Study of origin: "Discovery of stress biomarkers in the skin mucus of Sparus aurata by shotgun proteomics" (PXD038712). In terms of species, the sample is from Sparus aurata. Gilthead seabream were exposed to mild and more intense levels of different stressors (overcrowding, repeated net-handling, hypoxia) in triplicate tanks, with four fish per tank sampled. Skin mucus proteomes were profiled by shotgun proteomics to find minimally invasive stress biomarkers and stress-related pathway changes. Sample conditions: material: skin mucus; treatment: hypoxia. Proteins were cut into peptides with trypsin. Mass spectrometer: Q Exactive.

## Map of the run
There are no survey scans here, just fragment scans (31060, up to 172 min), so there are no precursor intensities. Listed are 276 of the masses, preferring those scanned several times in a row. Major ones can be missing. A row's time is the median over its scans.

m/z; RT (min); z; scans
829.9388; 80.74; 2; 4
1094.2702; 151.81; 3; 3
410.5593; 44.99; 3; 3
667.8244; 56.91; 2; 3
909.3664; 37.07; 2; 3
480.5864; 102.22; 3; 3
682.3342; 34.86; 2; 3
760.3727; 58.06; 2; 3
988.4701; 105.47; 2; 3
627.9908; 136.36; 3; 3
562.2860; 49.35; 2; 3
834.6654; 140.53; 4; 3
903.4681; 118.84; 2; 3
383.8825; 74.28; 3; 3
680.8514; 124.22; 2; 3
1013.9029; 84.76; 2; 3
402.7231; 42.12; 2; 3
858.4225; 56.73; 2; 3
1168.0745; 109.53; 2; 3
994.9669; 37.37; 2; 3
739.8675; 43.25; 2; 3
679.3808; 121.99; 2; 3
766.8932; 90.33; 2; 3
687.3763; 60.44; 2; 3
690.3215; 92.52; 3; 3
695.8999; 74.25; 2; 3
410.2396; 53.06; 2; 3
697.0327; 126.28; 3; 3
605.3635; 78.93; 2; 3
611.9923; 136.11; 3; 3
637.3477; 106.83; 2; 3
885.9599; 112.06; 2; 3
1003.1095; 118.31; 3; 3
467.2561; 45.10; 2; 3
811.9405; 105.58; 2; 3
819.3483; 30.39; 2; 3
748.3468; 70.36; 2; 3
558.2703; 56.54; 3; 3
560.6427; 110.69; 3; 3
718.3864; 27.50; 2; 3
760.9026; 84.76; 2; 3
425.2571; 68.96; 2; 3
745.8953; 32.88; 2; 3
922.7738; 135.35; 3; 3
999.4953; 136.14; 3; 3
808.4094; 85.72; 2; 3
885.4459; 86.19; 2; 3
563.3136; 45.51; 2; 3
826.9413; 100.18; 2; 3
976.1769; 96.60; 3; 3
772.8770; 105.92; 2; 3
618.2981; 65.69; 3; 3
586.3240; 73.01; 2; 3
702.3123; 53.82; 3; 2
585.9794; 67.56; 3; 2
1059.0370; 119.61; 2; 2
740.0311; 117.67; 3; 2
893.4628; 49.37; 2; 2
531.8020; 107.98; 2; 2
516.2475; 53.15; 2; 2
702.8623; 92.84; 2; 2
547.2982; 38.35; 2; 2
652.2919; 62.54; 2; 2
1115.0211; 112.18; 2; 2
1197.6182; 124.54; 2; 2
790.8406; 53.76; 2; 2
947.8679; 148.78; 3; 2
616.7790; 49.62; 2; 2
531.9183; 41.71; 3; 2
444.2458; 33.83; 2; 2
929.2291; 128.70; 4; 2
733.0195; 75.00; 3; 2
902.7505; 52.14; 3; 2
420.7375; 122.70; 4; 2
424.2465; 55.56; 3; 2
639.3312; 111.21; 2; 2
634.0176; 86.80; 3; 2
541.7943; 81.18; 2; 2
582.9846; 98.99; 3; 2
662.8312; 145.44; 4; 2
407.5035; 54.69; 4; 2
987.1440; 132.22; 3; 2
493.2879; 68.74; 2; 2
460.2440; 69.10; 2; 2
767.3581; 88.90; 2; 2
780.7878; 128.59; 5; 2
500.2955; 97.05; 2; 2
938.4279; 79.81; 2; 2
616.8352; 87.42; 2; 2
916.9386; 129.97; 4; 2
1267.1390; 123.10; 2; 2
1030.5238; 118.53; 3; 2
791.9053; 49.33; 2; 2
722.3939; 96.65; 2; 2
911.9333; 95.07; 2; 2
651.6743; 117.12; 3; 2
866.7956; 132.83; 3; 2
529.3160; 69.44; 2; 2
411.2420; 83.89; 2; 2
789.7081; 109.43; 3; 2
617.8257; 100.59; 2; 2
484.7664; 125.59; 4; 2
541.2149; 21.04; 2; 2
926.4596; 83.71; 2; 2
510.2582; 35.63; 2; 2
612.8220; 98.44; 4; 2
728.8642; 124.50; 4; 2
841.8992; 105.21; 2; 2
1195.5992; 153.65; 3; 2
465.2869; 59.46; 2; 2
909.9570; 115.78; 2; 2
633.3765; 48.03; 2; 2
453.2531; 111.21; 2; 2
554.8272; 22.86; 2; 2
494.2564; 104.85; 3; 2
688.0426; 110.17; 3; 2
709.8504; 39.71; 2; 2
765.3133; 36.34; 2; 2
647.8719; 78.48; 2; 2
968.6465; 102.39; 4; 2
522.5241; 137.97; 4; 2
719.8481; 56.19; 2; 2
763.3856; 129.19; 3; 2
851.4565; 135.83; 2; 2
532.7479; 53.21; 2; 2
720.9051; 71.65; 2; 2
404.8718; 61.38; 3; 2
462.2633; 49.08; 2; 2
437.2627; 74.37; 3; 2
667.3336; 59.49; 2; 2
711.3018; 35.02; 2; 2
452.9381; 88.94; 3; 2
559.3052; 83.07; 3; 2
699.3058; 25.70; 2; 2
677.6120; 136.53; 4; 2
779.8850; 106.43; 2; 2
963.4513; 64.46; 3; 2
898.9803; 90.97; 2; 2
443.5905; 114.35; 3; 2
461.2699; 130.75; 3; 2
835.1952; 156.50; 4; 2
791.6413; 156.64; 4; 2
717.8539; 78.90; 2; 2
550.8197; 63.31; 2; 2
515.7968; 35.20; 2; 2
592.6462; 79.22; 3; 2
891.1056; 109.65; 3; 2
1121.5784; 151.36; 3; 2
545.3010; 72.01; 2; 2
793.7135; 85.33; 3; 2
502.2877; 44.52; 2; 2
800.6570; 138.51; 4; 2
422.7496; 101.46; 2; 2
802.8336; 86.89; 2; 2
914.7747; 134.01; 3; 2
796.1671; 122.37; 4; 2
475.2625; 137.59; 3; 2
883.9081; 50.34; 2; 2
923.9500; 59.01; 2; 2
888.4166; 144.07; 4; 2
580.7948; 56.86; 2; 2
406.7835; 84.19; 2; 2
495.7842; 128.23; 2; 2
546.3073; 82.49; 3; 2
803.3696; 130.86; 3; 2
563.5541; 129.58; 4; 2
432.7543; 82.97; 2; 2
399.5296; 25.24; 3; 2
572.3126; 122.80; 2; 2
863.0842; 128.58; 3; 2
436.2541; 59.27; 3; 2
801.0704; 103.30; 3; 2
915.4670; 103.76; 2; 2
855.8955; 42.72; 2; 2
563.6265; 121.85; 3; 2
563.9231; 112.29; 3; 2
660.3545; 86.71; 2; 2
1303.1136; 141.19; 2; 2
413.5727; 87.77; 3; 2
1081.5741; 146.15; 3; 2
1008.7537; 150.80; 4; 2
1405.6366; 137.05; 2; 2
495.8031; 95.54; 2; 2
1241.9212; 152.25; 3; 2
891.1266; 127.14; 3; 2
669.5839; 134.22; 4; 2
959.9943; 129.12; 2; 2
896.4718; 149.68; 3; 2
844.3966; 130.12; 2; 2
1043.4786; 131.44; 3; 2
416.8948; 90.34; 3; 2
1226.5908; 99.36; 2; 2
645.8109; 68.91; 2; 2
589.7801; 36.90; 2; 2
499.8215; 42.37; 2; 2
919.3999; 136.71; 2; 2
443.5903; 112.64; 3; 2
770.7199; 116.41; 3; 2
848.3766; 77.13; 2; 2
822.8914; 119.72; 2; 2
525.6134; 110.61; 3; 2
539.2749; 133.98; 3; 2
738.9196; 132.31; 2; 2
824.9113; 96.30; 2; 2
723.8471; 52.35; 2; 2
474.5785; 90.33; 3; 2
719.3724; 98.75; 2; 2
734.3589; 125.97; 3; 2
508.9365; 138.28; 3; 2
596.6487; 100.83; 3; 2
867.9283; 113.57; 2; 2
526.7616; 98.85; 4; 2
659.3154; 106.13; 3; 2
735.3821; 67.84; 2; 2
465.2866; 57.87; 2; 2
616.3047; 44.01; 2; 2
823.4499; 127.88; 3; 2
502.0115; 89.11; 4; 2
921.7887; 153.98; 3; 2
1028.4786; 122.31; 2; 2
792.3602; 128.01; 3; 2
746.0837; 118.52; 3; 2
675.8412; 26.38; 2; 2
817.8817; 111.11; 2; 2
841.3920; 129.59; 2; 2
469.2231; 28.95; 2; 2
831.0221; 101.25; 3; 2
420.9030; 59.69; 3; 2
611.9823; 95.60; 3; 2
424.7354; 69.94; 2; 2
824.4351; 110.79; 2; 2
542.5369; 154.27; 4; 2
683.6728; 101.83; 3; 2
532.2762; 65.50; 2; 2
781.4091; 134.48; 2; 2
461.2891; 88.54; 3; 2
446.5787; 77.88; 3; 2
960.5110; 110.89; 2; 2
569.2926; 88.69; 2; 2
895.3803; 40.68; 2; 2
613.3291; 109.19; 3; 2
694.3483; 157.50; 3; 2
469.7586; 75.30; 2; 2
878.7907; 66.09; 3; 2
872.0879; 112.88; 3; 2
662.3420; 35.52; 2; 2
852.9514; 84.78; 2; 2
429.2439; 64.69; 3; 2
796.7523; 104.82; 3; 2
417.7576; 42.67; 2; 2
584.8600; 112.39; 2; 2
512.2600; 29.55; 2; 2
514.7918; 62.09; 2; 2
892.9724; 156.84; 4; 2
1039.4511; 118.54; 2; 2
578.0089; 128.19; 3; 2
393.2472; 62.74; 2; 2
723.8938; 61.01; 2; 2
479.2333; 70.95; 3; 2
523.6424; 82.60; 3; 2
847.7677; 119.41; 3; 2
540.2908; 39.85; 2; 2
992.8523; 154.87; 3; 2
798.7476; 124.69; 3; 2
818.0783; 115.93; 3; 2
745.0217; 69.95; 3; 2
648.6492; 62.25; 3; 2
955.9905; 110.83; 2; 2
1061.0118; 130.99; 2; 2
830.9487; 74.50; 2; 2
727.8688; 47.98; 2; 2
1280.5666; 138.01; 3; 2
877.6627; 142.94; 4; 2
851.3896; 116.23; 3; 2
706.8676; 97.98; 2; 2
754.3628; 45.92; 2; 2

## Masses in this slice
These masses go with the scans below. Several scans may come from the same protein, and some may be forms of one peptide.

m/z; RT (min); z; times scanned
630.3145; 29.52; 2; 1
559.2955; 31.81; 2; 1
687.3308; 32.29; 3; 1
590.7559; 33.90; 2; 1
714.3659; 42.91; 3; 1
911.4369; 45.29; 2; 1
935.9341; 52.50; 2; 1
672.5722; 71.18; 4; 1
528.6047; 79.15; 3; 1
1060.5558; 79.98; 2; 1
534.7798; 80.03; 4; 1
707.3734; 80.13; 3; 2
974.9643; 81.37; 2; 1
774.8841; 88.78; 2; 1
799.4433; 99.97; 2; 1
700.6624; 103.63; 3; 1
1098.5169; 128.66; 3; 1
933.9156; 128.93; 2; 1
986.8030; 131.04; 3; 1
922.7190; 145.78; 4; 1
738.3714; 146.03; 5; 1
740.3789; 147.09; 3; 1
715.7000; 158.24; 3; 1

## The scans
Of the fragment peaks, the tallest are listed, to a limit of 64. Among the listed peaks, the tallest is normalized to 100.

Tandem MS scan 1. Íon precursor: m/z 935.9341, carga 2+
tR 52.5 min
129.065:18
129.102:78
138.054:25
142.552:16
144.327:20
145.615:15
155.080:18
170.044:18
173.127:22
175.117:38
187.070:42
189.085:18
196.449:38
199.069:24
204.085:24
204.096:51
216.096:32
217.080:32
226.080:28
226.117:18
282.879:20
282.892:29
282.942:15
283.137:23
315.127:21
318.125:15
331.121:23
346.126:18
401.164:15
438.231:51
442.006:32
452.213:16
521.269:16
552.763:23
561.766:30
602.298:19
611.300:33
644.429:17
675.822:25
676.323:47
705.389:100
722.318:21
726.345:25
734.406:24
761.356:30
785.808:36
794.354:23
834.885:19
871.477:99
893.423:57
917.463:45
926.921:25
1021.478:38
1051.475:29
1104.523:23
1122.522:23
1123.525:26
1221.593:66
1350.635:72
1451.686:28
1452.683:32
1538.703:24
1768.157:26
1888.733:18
Matched peaks:
187.070: y2-NH3
204.096: y2
283.137: b3-NH3
315.127: y3-H2O
318.125: int ETS
331.121: int SEN
552.763: b10-H2O++
561.766: b10++
602.298: b11-H2O++
611.300: b11++
675.822: b12++
722.318: int PEHMVQ
726.345: b13++
794.354: b7
893.423: b8
926.921: prec-H2O++
1021.478: b9
1104.523: b10-H2O
1122.522: b10
1123.525: b10 M+1
1221.593: b11
1350.635: b12
1451.686: b13
1452.683: b13 M+1
1538.703: b14
Ranking:
1. GNKPEHMVQTVETSENA | 99%
From: UDP-N-acetylglucosamine--peptide N-acetylglucosaminyltransferase 110 kDa subunit (OGT, A0A671W825)

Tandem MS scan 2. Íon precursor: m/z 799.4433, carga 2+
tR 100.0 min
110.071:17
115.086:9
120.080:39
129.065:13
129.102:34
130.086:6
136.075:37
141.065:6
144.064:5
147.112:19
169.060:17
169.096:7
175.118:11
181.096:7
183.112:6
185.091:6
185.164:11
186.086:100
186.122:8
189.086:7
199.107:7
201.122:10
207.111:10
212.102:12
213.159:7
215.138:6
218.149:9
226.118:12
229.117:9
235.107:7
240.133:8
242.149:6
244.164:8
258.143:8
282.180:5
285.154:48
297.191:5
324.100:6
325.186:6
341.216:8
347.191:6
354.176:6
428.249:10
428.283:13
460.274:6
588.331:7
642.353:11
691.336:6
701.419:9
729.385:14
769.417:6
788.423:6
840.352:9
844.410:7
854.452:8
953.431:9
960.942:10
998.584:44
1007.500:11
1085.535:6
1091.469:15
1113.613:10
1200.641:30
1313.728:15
Matched peaks:
129.102: y1-H2O
130.086: y1-NH3
147.112: y1
169.060: b2-NH3
186.086: b2
258.143: y2-H2O
285.154: b3
341.216: int QVL
347.191: y3
428.249: int QVLS
460.274: y4
588.331: y5
701.419: y6
998.584: y9
1113.613: y10
1200.641: y11
1313.728: y12
Ranking:
1. GQVLSDPTVLQIAEK | 99%
From: Zgc:110366 (zgc:110366, A0A671XQB3)

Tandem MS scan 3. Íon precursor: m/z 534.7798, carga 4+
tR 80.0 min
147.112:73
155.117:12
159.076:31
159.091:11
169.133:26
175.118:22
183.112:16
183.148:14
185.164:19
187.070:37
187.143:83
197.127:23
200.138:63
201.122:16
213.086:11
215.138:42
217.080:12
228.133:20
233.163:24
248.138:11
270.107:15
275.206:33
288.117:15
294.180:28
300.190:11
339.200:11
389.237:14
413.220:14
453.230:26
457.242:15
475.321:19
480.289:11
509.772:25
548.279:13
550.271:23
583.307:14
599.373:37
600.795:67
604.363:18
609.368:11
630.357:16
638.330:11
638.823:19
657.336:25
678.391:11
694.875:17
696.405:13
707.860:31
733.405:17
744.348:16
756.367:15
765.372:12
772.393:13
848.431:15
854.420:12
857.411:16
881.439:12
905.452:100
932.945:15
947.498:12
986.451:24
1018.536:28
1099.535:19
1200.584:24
Matched peaks:
147.112: y1
200.138: a2
228.133: b2
275.206: y2
339.200: b3-NH3
413.220: b8-H2O++
453.230: y8++
475.321: y4
509.772: y9++
583.307: y10++
604.363: y5
609.368: b6
638.330: y11-H2O++
638.823: y11-NH3++
678.391: b7-H2O
696.405: b7
733.405: y6
848.431: y7
905.452: y8
1018.536: y9
Ranking:
1. NLKPVGSM(+15.99)QFLGDEETVKK | 99%
From: Phosphoglycerate mutase (pgam1b, A0A671TEY4)

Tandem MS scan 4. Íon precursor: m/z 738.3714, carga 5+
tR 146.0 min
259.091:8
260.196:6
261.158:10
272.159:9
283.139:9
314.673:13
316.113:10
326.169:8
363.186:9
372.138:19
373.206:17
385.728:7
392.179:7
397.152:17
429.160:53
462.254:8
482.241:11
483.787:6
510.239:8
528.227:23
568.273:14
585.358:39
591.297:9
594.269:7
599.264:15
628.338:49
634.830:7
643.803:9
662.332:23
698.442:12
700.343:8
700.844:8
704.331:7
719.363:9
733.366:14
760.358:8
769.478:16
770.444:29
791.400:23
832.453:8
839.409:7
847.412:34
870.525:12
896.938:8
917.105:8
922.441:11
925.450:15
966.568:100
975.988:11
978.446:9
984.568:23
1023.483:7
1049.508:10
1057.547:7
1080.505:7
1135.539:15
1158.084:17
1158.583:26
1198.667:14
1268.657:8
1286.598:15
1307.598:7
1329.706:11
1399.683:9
Matched peaks:
363.186: y3
462.254: y4
591.297: y5
594.269: b10++
643.803: b11++
662.332: y6
700.343: b12++
700.844: b12++ M+1
733.366: y7
847.412: y8
978.446: y9
1158.084: b20++
1158.583: b20++ M+1
1286.598: b11
1399.683: b12
Ranking:
1. MLNEDELRDAVLLVFANKQDLPNAMNAAEVTDK | 90%
From: Guanylate kinase 1a (GUK1, A0A671TWL3)

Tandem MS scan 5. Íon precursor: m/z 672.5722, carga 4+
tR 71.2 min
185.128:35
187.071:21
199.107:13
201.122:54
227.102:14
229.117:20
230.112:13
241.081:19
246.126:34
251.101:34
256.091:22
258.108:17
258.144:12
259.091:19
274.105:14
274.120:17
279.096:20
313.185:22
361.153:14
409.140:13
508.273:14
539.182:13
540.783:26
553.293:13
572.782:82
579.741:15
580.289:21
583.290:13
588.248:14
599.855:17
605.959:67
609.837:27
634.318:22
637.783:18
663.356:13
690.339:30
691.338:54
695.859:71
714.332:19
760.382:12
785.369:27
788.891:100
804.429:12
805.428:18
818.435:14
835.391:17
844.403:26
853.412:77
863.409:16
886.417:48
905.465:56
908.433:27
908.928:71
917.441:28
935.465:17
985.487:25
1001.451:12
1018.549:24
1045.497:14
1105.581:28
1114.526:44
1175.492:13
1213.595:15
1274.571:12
Matched peaks:
201.122: b2
361.153: b3
583.290: y5
714.332: y6
785.369: y7
886.417: y8
985.487: y9
1045.497: b10
1114.526: y10
1213.595: y11
Ranking:
1. TVC(+57.02)LGEGAKEESNVVEVTAMNHQGK | 90%
From: Nucleophosmin/nucleoplasmin, 3 (NPM3, A0A671YLG6)

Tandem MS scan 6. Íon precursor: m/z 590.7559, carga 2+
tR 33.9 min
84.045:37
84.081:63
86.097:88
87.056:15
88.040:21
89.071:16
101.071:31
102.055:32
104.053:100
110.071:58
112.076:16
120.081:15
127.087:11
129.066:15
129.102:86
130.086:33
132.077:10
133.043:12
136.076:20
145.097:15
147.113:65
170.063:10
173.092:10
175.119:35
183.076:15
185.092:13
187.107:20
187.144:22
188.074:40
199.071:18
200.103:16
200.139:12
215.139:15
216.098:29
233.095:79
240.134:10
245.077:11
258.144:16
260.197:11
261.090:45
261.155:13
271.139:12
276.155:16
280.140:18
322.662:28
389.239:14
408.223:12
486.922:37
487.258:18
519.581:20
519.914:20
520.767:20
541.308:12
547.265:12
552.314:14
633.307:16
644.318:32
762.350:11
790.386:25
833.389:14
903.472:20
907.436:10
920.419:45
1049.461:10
Matched peaks:
84.045: imm. E-H2O
84.081: imm. K-NH3
86.097: imm. L/I
88.040: imm. D
102.055: imm. E
104.053: imm. M
129.102: y1-H2O
130.086: y1-NH3
147.113: y1
233.095: a2
258.144: y2-H2O
261.090: b2
276.155: y2
389.239: y3
633.307: y5
762.350: y6
833.389: y7
920.419: y8
1049.461: y9
Ranking:
1. MESAEDELEK | 99%
From: Golgin B1 (golgb1, A0A671VXN4)

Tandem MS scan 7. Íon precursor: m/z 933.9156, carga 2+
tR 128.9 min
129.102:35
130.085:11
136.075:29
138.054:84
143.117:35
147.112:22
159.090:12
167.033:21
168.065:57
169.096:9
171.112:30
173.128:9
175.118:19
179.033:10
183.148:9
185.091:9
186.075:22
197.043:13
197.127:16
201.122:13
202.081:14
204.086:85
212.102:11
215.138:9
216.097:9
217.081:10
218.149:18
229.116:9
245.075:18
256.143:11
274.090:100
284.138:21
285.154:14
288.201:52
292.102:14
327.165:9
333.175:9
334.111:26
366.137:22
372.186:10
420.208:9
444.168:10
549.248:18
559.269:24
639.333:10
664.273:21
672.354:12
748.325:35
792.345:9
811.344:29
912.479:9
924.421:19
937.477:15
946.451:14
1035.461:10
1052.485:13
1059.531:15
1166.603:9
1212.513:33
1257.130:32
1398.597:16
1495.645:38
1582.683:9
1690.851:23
Matched peaks:
129.102: y1-H2O
130.085: y1-NH3
143.117: a2
147.112: y1
159.090: imm. W
171.112: b2
201.122: y2-NH3
218.149: y2
285.154: b3
333.175: y3
372.186: b4
420.208: y4
444.168: int PWC(+57.02)
549.248: y5
664.273: y6
748.325: y12++
811.344: y7
924.421: y8
1035.461: y9-NH3
1052.485: y9
1212.513: y10
1398.597: y11
1495.645: y12
1582.683: y13
Ranking:
1. AVNSPWC(+57.02)QLFDESDAK | 99%
From: Multiple inositol polyphosphate phosphatase 1 (LOC115596477, A0A671WVJ6)

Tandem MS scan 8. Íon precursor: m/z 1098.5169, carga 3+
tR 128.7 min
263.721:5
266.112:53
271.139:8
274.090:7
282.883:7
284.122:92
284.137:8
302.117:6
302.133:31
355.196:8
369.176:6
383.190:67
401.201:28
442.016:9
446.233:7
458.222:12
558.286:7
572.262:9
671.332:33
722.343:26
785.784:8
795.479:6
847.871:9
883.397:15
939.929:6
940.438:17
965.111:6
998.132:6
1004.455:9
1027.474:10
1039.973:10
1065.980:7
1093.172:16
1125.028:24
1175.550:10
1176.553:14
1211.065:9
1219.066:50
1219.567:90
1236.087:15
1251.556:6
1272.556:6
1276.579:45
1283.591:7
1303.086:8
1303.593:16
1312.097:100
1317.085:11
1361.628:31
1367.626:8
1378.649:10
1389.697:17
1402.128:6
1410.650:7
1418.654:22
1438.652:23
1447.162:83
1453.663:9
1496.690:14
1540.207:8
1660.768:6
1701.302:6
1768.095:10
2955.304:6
Matched peaks:
271.139: int VGN
284.122: b3-H2O
302.133: b3
383.190: b4-H2O
401.201: b4
446.233: y4
458.222: b5
572.262: b6
671.332: b7
722.343: y6
847.871: y14++
883.397: y15++
939.929: y16++
998.132: y28+++
1004.455: y17++
1039.973: y18++
1125.028: y20++
1175.550: y21++
1219.066: y22++
1219.567: y22++ M+1
1276.579: y23++
1303.086: y24-H2O++
1303.593: y24-NH3++
1312.097: y24++
1361.628: y25++
1418.654: y26++
1438.652: y27-NH3++
1447.162: y27++
1496.690: y28++
1540.207: y29++
Ranking:
1. (+42.01)-ATSVGNVADSTGLAELAHREYQSGDFEAAER | 99%
From: UDP-N-acetylglucosamine--peptide N-acetylglucosaminyltransferase 110 kDa subunit (OGT, A0A671W825)

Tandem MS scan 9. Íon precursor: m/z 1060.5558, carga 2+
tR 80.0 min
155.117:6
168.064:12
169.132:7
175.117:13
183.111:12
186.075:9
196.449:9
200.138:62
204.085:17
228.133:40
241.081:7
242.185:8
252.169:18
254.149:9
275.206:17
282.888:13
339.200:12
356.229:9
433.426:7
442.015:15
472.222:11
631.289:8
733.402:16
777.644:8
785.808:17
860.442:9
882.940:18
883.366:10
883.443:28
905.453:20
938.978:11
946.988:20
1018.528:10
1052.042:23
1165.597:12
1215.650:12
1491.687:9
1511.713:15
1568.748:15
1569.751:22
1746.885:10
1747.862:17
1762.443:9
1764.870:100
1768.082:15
Against scan 3, this peptide measures about 15.99 Da lighter. Recurring here: that scan's b2, y2, y6, y8 and y9.
Matched peaks:
200.138: a2
228.133: b2
242.185: int LK
254.149: int PVG
275.206: y2
339.200: b3-NH3
356.229: b3
472.222: int PVGSM
733.402: y6
882.940: y16++
883.443: y16++ M+1
905.453: y8
946.988: y17++
1018.528: y9
1052.042: prec-NH3++
1165.597: y10
1215.650: b11
1511.713: y13
1568.748: y14
1569.751: y14 M+1
1746.885: y16-H2O
1747.862: y16-NH3
1764.870: y16
Ranking:
1. NLKPVGSMQFLGDEETVKK | 99%
From: Phosphoglycerate mutase (pgam1b, A0A671TEY4)

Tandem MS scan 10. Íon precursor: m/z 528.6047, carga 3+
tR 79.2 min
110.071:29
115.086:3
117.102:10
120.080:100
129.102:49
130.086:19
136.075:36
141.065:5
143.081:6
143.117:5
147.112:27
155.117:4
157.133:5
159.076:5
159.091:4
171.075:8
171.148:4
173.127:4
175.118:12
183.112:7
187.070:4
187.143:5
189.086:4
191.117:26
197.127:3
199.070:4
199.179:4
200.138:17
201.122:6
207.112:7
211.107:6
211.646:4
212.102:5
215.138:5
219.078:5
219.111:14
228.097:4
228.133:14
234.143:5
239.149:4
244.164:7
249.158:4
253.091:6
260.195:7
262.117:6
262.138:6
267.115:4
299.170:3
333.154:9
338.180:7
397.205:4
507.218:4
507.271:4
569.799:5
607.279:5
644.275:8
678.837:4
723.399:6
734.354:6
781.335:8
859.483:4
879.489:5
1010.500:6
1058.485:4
Matched peaks:
129.102: y1-H2O
130.086: y1-NH3
136.075: imm. Y
147.112: y1
187.143: y3++
200.138: a2
211.107: b2-NH3
228.133: b2
260.195: y2
569.799: y9++
678.837: y11++
734.354: y12-NH3++
1010.500: y8
Ranking:
1. VQSMKDEYETLLK | 99%
From: Golgin B1 (golgb1, A0A671VXN4)

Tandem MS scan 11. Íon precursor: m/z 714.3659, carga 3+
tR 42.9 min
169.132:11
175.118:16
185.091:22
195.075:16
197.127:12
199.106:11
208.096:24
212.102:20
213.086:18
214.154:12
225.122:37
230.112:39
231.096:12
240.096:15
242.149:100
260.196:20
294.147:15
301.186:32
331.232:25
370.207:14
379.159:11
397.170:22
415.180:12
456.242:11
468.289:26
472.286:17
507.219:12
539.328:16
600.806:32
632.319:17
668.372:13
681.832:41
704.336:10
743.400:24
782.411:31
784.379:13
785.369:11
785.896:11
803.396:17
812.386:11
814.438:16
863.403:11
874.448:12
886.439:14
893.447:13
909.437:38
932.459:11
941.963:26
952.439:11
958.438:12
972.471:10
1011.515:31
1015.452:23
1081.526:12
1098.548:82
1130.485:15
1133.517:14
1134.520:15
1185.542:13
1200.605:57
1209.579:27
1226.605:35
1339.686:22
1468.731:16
Matched peaks:
212.102: int QT-H2O
213.086: int TE-H2O
214.154: a2
225.122: b2-NH3
230.112: int QT
231.096: int TE
242.149: b2
260.196: y2
331.232: y3
370.207: b3
468.289: y4
539.328: y5
668.372: y6
782.411: y7
784.379: b7-H2O
785.369: b7-NH3
886.439: y16++
893.447: y8-NH3
941.963: y17-NH3++
1011.515: y9
1081.526: y10-NH3
1098.548: y10
1209.579: y11-NH3
1226.605: y11
1339.686: y12
1468.731: y13
Ranking:
1. LQQTTTELQSTQNEAHALK | 99%
From: Golgin B1 (golgb1, A0A671VXN4)

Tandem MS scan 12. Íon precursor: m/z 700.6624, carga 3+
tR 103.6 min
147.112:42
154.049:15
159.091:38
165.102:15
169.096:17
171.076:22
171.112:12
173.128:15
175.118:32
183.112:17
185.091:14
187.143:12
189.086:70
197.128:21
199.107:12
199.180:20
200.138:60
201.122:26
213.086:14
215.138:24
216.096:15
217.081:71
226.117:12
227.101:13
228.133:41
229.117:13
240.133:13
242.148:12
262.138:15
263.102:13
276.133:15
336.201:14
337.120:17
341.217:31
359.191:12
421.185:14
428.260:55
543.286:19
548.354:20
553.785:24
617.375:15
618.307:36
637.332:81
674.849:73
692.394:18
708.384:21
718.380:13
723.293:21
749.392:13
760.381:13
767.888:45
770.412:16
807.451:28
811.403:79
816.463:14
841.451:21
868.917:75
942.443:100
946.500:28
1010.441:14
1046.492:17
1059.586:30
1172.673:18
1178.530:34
Matched peaks:
159.091: imm. W
175.118: y1
189.086: a2
217.081: b2
553.785: y9++
618.307: y10++
674.849: y11++
749.392: y6
767.888: y12++
811.403: y13++
868.917: y14++
942.443: y15++
Ranking:
1. SEFDSWLESNRPSQVYR | 99%
From: Chromosome 11 open reading frame 68 (C11orf68, A0A671TKY7)

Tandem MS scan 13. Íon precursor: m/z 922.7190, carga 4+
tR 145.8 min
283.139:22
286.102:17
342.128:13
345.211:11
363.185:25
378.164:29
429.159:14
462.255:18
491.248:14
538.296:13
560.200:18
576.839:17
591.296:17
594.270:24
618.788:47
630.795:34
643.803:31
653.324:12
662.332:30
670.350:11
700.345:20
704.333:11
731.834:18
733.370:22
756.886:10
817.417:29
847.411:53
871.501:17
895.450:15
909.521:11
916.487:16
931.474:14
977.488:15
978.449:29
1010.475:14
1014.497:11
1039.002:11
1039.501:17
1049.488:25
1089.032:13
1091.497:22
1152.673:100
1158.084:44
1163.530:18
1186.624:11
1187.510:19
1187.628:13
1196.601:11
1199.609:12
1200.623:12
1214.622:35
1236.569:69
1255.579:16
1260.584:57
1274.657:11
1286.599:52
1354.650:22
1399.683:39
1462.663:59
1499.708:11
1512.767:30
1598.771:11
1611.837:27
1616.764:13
The same neutral mass as scan 4, in a different charge state and at about the same time. The peaks in common include scan 4's b20++, y3, y4, y5, y6, y7, y8 and y9.
Matched peaks:
283.139: int PNA
363.185: y3
462.255: y4
591.296: y5
594.270: b10++
630.795: y12++
643.803: b11++
662.332: y6
700.345: b12++
733.370: y7
756.886: b13++
847.411: y8
978.449: y9
1039.002: y19++
1039.501: y19++ M+1
1049.488: y10
1158.084: b20++
1163.530: y11
1214.622: b21++
1260.584: y12
1286.599: b11
1399.683: b12
1512.767: b13
1611.837: b14
1616.764: y15
Ranking:
1. MLNEDELRDAVLLVFANKQDLPNAMNAAEVTDK | 99%
From: Guanylate kinase 1a (GUK1, A0A671TWL3)

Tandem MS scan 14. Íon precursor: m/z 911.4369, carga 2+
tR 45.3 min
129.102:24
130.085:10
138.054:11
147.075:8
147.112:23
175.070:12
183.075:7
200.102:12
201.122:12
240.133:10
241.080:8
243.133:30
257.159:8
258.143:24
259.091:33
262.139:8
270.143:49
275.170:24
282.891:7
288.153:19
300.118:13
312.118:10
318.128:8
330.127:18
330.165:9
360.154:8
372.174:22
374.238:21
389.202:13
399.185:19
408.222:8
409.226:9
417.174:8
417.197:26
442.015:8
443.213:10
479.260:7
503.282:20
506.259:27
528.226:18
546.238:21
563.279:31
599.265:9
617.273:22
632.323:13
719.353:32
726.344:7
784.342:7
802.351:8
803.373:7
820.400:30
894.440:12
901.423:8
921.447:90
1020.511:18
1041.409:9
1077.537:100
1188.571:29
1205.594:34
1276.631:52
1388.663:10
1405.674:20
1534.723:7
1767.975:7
Matched peaks:
129.102: y1-H2O
130.085: y1-NH3
147.075: a2
147.112: y1
175.070: b2
200.102: int AQ
201.122: int SL
241.080: int EE-H2O
243.133: int LE
257.159: y2-H2O
258.143: y2-NH3
259.091: int EE
270.143: b3-H2O
275.170: y2
288.153: b3
300.118: int TSE-H2O
312.118: int EEA-H2O
318.128: int TSE
330.127: int EEA
330.165: int SLE
372.174: int LEE
374.238: y3
389.202: a4
399.185: b4-H2O
417.197: b4
443.213: int LEEA
503.282: y4
528.226: b5-H2O
546.238: b5
599.265: b6-H2O
617.273: b6
632.323: y5
719.353: y6
784.342: b8-H2O
802.351: b8
803.373: y7-NH3
820.400: y7
901.423: b9
921.447: y8
1020.511: y9
1077.537: y10
1188.571: y11-NH3
1205.594: y11
1276.631: y12
1405.674: y13
1534.723: y14
Ranking:
1. SSLEEAQGVTTSEEVQK | 99%
From: GRIP and coiled-coil domain containing 2 (GCC2, A0A671X7U7)

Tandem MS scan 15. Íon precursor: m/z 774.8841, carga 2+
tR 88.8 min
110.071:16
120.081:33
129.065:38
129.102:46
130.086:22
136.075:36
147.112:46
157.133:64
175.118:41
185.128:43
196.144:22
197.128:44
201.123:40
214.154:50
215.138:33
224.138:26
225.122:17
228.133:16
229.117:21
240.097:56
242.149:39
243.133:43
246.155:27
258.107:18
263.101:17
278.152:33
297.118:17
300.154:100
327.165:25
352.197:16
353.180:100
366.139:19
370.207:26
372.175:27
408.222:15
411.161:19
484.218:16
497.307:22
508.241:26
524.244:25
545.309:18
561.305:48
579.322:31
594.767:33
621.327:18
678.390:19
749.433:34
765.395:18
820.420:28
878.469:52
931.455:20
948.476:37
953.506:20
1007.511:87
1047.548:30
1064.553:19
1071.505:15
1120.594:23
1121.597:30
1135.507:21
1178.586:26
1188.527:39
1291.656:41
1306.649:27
Matched peaks:
136.075: imm. Y
175.118: y1
240.097: b2-H2O
258.107: b2
297.118: b3-H2O
300.154: int EAV
372.175: int IEE
411.161: b4-H2O
524.244: b5-H2O
579.322: y4
678.390: y5
749.433: y6
878.469: y7
1007.511: y8
1120.594: y9
1121.597: y9 M+1
1291.656: y11
Ranking:
1. EQGNIEEAVQLYR | 99%
From: UDP-N-acetylglucosamine--peptide N-acetylglucosaminyltransferase 110 kDa subunit (OGT, A0A671W825)
Looks chimeric with: QLQMVQAQLTEMK, charge 2, m/z 774.40; its peaks: y1 147.112, b2 242.149, y2 278.152, b3 370.207, y4 508.241, y5 621.327, y7 820.420, y8 948.476, y9 1047.548, y10 1178.586, y11 1306.649

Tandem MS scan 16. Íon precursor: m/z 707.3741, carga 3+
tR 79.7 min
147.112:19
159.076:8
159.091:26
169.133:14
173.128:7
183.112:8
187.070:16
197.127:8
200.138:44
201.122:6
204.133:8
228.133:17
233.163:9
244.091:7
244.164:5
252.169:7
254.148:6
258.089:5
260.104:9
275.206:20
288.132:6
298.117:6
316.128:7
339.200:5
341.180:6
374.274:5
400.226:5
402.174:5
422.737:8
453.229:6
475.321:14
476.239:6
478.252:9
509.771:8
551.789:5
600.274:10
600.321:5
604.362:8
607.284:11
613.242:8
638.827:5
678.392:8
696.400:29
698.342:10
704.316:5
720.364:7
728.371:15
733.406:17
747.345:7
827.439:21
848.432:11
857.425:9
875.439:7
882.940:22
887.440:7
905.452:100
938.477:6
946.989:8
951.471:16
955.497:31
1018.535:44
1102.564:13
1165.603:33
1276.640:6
The same neutral mass as scan 9, at another charge and at about the same time. Recurring here: that scan's b2, y2, y6, y8, y9, y10, y16++ and y17++.
Matched peaks:
147.112: y1
169.133: int PV-CO
173.128: int TV-CO
183.112: int TV-H2O
197.127: int PV
200.138: a2
201.122: int TV
228.133: b2
254.148: int PVG
260.104: int MQ
275.206: y2
339.200: b3-NH3
341.180: int PVGS
374.274: y3
453.229: y8++
475.321: y4
478.252: b9++
509.771: y9++
551.789: b10++
600.274: int PVGSMQ
604.362: y5
638.827: y11-NH3++
678.392: b7-H2O
696.400: b7
733.406: y6
827.439: b8
848.432: y7
882.940: y16++
887.440: y8-H2O
905.452: y8
938.477: b9-NH3
946.989: y17++
955.497: b9
1018.535: y9
1102.564: b10
1165.603: y10
1276.640: y11-NH3
Ranking:
1. NLKPVGSMQFLGDEETVKK | 99%
From: Phosphoglycerate mutase (pgam1b, A0A671TEY4)

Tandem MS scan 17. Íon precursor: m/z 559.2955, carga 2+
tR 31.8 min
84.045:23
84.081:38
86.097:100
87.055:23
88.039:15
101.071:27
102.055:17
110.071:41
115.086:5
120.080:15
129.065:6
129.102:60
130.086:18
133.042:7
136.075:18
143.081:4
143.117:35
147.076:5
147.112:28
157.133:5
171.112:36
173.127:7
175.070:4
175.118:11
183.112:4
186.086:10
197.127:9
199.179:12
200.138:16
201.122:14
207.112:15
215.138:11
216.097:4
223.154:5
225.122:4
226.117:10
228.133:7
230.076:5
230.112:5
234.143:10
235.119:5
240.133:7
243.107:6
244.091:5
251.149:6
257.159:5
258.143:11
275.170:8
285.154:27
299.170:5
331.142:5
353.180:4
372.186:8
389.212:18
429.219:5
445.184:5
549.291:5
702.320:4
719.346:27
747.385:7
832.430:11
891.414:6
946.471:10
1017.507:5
Matched peaks:
84.045: imm. Q-NH3
84.081: imm. K-NH3
86.097: imm. L/I
87.055: imm. N
101.071: imm. Q
129.102: y1-H2O
130.086: y1-NH3
133.042: imm. C(cam)
143.117: a2
147.112: y1
171.112: b2
257.159: a3
258.143: y2-NH3
275.170: y2
285.154: b3
299.170: int ANL
331.142: int LC(+57.02)G
372.186: y3-NH3
389.212: y3
445.184: int NLC(+57.02)G
702.320: y6-NH3
719.346: y6
832.430: y7
946.471: y8
1017.507: y9
Ranking:
1. VANLC(+57.02)GINQK via the M+1 peak | 90%
From: Protein kinase C (PRKCD, A0A671V8W0)

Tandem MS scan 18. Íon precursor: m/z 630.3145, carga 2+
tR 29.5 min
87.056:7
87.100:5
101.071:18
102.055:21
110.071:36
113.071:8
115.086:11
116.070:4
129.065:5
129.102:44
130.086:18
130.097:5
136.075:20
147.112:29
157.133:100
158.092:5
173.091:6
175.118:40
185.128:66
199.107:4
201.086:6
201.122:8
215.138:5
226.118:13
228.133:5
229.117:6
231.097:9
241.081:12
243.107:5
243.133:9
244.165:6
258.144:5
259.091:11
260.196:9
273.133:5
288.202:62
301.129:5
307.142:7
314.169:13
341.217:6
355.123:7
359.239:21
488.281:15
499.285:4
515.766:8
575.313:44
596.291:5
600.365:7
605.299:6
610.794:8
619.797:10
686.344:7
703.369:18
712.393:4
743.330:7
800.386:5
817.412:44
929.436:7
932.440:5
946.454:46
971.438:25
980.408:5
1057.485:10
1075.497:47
Matched peaks:
87.056: imm. N
101.071: imm. Q
102.055: imm. E
157.133: a2
158.092: y1-NH3
173.091: int EA-CO
175.118: y1
185.128: b2
201.086: int EA
215.138: int LE-CO
231.097: int EE-CO
241.081: int EE-H2O
243.107: int NQ
243.133: int LE
259.091: int EE
288.202: y2
314.169: b3
359.239: y3
488.281: y4
575.313: y5
686.344: y6-NH3
703.369: y6
800.386: y7-NH3
817.412: y7
929.436: y8-NH3
946.454: y8
1057.485: y9-H2O
1075.497: y9
Ranking:
1. ALEENQSEALR | 99%
From: GRIP and coiled-coil domain containing 2 (GCC2, A0A671X7U7)

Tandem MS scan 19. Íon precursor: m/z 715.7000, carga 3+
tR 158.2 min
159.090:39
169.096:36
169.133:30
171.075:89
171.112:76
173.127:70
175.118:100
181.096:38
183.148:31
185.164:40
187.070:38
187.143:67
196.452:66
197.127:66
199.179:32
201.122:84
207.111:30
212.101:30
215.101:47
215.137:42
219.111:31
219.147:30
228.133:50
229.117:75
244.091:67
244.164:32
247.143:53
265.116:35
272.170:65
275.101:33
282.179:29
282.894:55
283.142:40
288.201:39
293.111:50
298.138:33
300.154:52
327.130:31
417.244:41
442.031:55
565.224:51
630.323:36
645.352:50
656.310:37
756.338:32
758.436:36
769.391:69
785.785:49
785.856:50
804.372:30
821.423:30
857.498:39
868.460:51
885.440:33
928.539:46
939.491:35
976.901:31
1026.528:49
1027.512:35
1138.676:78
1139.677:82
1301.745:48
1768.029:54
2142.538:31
Matched peaks:
171.075: b2
175.118: y1
288.201: y2
417.244: y3
645.352: y5
758.436: y6
857.498: y7
928.539: y8
1138.676: y10
1139.677: y10 M+1
1301.745: y11
Ranking:
1. (+42.01)-AGADGDDSLYPIAVLIDELR | 90%
From: Protein phosphatase 2, regulatory subunit A, beta b (PPP2R1B, A0A671WJ40)

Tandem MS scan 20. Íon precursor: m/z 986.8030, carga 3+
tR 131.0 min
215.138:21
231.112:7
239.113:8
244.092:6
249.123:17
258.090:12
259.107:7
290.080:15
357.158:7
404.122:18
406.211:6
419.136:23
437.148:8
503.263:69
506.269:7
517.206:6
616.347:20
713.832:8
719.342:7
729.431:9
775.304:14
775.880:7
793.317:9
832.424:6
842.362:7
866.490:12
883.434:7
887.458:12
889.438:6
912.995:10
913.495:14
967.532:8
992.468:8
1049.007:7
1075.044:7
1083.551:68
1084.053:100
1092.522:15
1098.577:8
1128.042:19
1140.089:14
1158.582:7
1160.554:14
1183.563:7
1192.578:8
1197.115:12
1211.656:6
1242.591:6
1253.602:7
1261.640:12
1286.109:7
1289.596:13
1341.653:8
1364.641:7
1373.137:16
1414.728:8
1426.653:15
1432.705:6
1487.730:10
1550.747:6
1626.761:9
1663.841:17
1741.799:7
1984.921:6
Matched peaks:
239.113: int TH
244.092: int EN
249.123: a2
258.090: int PC(+57.02)
259.107: b2-H2O
290.080: int C(+57.02)E
357.158: int PC(+57.02)V
404.122: int C(+57.02)EN
406.211: y3
419.136: b3-H2O
437.148: b3
503.263: y4
517.206: int C(+57.02)ENL
616.347: y5
729.431: y6
775.304: b6-H2O
793.317: b6
866.490: y7
912.995: y15++
913.495: y15++ M+1
967.532: y8
1075.044: y18-NH3++
1083.551: y18++
1084.053: y18++ M+1
1098.577: y9
1140.089: y19++
1197.115: y20++
1211.656: y10
1261.640: y21++
1341.653: y22++
Ranking:
1. EFC(+57.02)ENLPEDSREQIIMTHILPC(+57.02)VK | 90%
From: Protein phosphatase 2, regulatory subunit A, beta b (PPP2R1B, A0A671WJ40)

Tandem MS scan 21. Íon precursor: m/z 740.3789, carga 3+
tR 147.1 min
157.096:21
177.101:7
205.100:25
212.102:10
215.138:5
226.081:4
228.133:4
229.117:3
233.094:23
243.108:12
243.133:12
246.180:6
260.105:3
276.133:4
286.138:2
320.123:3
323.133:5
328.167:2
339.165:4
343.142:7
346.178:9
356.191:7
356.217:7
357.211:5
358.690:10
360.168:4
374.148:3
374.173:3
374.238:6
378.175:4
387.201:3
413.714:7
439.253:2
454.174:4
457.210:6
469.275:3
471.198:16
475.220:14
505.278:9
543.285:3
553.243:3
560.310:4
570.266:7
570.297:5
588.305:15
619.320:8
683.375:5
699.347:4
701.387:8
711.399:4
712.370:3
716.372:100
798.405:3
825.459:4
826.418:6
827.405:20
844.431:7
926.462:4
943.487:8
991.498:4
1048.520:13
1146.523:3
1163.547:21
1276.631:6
Matched peaks:
205.100: a2
212.102: int PN
215.138: int LE-CO
228.133: int LN
229.117: int LD
233.094: b2
243.108: int NQ
243.133: int LE
246.180: y2
260.105: int MQ
276.133: int FQ
286.138: int LDG
320.123: int DGF
328.167: b3-H2O
343.142: int PNM
346.178: b3
356.191: int LNQ
356.217: int LEL
357.211: y3-NH3
358.690: y6++
374.148: int NMQ
374.173: int MLE
374.238: y3
457.210: b4-H2O
469.275: int LLNQ
471.198: int QPNM
475.220: b4
505.278: y4
560.310: a5
570.266: int PNMQV
570.297: b5-H2O
588.305: b5
619.320: y5
683.375: b6-H2O
699.347: y6-NH3
701.387: b6
716.372: y6
798.405: b7-NH3
827.405: y7-NH3
844.431: y7
926.462: b8-NH3
943.487: b8
991.498: y8
1048.520: y9
1146.523: y10-NH3
1163.547: y10
1276.631: y11
Ranking:
1. TMLELLNQLDGFQPNMQVK | 99%
From: Proteasome 26S subunit, ATPase 3 (PSMC3, A0A671U207)

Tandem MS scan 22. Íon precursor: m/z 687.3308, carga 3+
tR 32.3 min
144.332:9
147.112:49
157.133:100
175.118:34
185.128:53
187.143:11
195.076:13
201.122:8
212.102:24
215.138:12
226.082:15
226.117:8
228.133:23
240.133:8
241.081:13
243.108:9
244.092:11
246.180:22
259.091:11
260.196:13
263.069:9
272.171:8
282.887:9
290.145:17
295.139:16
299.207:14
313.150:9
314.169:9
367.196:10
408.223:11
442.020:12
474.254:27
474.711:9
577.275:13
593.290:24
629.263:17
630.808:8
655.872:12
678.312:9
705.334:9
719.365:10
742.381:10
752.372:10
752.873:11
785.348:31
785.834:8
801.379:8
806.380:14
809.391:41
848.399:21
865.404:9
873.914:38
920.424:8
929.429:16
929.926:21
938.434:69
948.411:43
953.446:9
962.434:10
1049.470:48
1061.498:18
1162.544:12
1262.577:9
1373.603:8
Matched peaks:
147.112: y1
157.133: a2
185.128: b2
246.180: y2
314.169: b3
705.334: y6
752.372: y13++
752.873: y13++ M+1
809.391: y14++
865.404: y15-NH3++
873.914: y15++
929.429: y16-H2O++
929.926: y16-NH3++
938.434: y16++
Ranking:
1. ALEENQSEALRNSNEEVK | 90%
From: GRIP and coiled-coil domain containing 2 (GCC2, A0A671X7U7)

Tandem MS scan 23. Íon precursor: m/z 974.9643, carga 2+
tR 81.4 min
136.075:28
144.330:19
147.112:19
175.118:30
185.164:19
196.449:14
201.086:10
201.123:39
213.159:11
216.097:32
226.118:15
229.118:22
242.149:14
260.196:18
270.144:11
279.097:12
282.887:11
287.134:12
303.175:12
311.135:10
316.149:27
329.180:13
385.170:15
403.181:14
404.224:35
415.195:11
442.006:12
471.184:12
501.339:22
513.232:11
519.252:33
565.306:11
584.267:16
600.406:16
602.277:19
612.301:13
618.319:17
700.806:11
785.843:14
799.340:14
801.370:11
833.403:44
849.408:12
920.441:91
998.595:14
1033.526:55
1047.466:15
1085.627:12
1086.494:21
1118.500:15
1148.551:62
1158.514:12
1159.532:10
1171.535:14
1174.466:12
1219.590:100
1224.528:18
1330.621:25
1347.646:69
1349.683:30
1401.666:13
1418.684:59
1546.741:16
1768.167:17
Matched peaks:
175.118: y1
201.123: int LS
216.097: int SQ
229.118: int DL
287.134: int SQA
303.175: y2
316.149: b3
329.180: int LSQ
385.170: b4-H2O
403.181: b4
404.224: y3
415.195: int SQAQ
513.232: b5-H2O
519.252: y4
584.267: b6-H2O
602.277: b6
618.319: y5
801.370: b8
833.403: y7
920.441: y8
1033.526: y9
1148.551: y10
1219.590: y11
1330.621: y12-NH3
1347.646: y12
1401.666: y13-NH3
1418.684: y13
1546.741: y14
Ranking:
1. SDLSQAQADLSSQVDTQR | 98%
From: GRIP and coiled-coil domain containing 2 (GCC2, A0A671X7U7)

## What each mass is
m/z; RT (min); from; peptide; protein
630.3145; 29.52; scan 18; ALEENQSEALR; GCC2
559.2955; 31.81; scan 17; VANLC(+57.02)GINQK via the M+1 peak; PRKCD
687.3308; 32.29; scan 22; ALEENQSEALRNSNEEVK; GCC2
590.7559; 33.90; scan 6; MESAEDELEK; golgb1
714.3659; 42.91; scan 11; LQQTTTELQSTQNEAHALK; golgb1
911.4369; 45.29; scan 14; SSLEEAQGVTTSEEVQK; GCC2
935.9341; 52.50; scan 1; GNKPEHMVQTVETSENA; OGT
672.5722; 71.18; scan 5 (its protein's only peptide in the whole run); TVC(+57.02)LGEGAKEESNVVEVTAMNHQGK; NPM3 (rests on one peptide)
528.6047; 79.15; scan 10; VQSMKDEYETLLK; golgb1
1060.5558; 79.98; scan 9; NLKPVGSMQFLGDEETVKK; pgam1b
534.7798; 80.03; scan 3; NLKPVGSM(+15.99)QFLGDEETVKK; pgam1b
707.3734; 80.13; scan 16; NLKPVGSMQFLGDEETVKK; pgam1b
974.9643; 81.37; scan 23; SDLSQAQADLSSQVDTQR; GCC2
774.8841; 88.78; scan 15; EQGNIEEAVQLYR; OGT
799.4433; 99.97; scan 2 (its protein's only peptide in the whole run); GQVLSDPTVLQIAEK; Zgc:110366 (A0A671XQB3) (rests on one peptide)
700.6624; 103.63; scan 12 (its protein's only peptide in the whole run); SEFDSWLESNRPSQVYR; C11orf68 (rests on one peptide)
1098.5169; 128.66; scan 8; (+42.01)-ATSVGNVADSTGLAELAHREYQSGDFEAAER; OGT
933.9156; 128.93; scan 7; AVNSPWC(+57.02)QLFDESDAK; Multiple inositol polyphosphate phosphatase 1 (A0A671WVJ6)
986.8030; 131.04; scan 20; EFC(+57.02)ENLPEDSREQIIMTHILPC(+57.02)VK; PPP2R1B
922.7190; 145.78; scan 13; MLNEDELRDAVLLVFANKQDLPNAMNAAEVTDK; GUK1
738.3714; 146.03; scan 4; MLNEDELRDAVLLVFANKQDLPNAMNAAEVTDK; GUK1
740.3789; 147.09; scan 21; TMLELLNQLDGFQPNMQVK; PSMC3
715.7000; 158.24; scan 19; (+42.01)-AGADGDDSLYPIAVLIDELR; PPP2R1B

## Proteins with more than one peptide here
- Scans 1, 8 and 15: 3 peptides of UDP-N-acetylglucosamine--peptide N-acetylglucosaminyltransferase 110 kDa subunit (OGT, A0A671W825). These scans cover residues 2-32, 333-345 and 1030-1046 of its 1046 residues.
- Scans 6, 10 and 11: 3 peptides of Golgin B1 (golgb1, A0A671VXN4). These scans cover residues 1512-1521, 1586-1598 and 2281-2299 of its 2993 residues.
- Scans 14, 18, 22 and 23: 4 peptides of GRIP and coiled-coil domain containing 2 (GCC2, A0A671X7U7). These scans cover residues 733-750, 768-784 and 1380-1397 of its 1650 residues.
- Scans 19 and 20: 2 peptides of Protein phosphatase 2, regulatory subunit A, beta b (PPP2R1B, A0A671WJ40). These scans cover residues 2-21 and 308-331 of its 589 residues.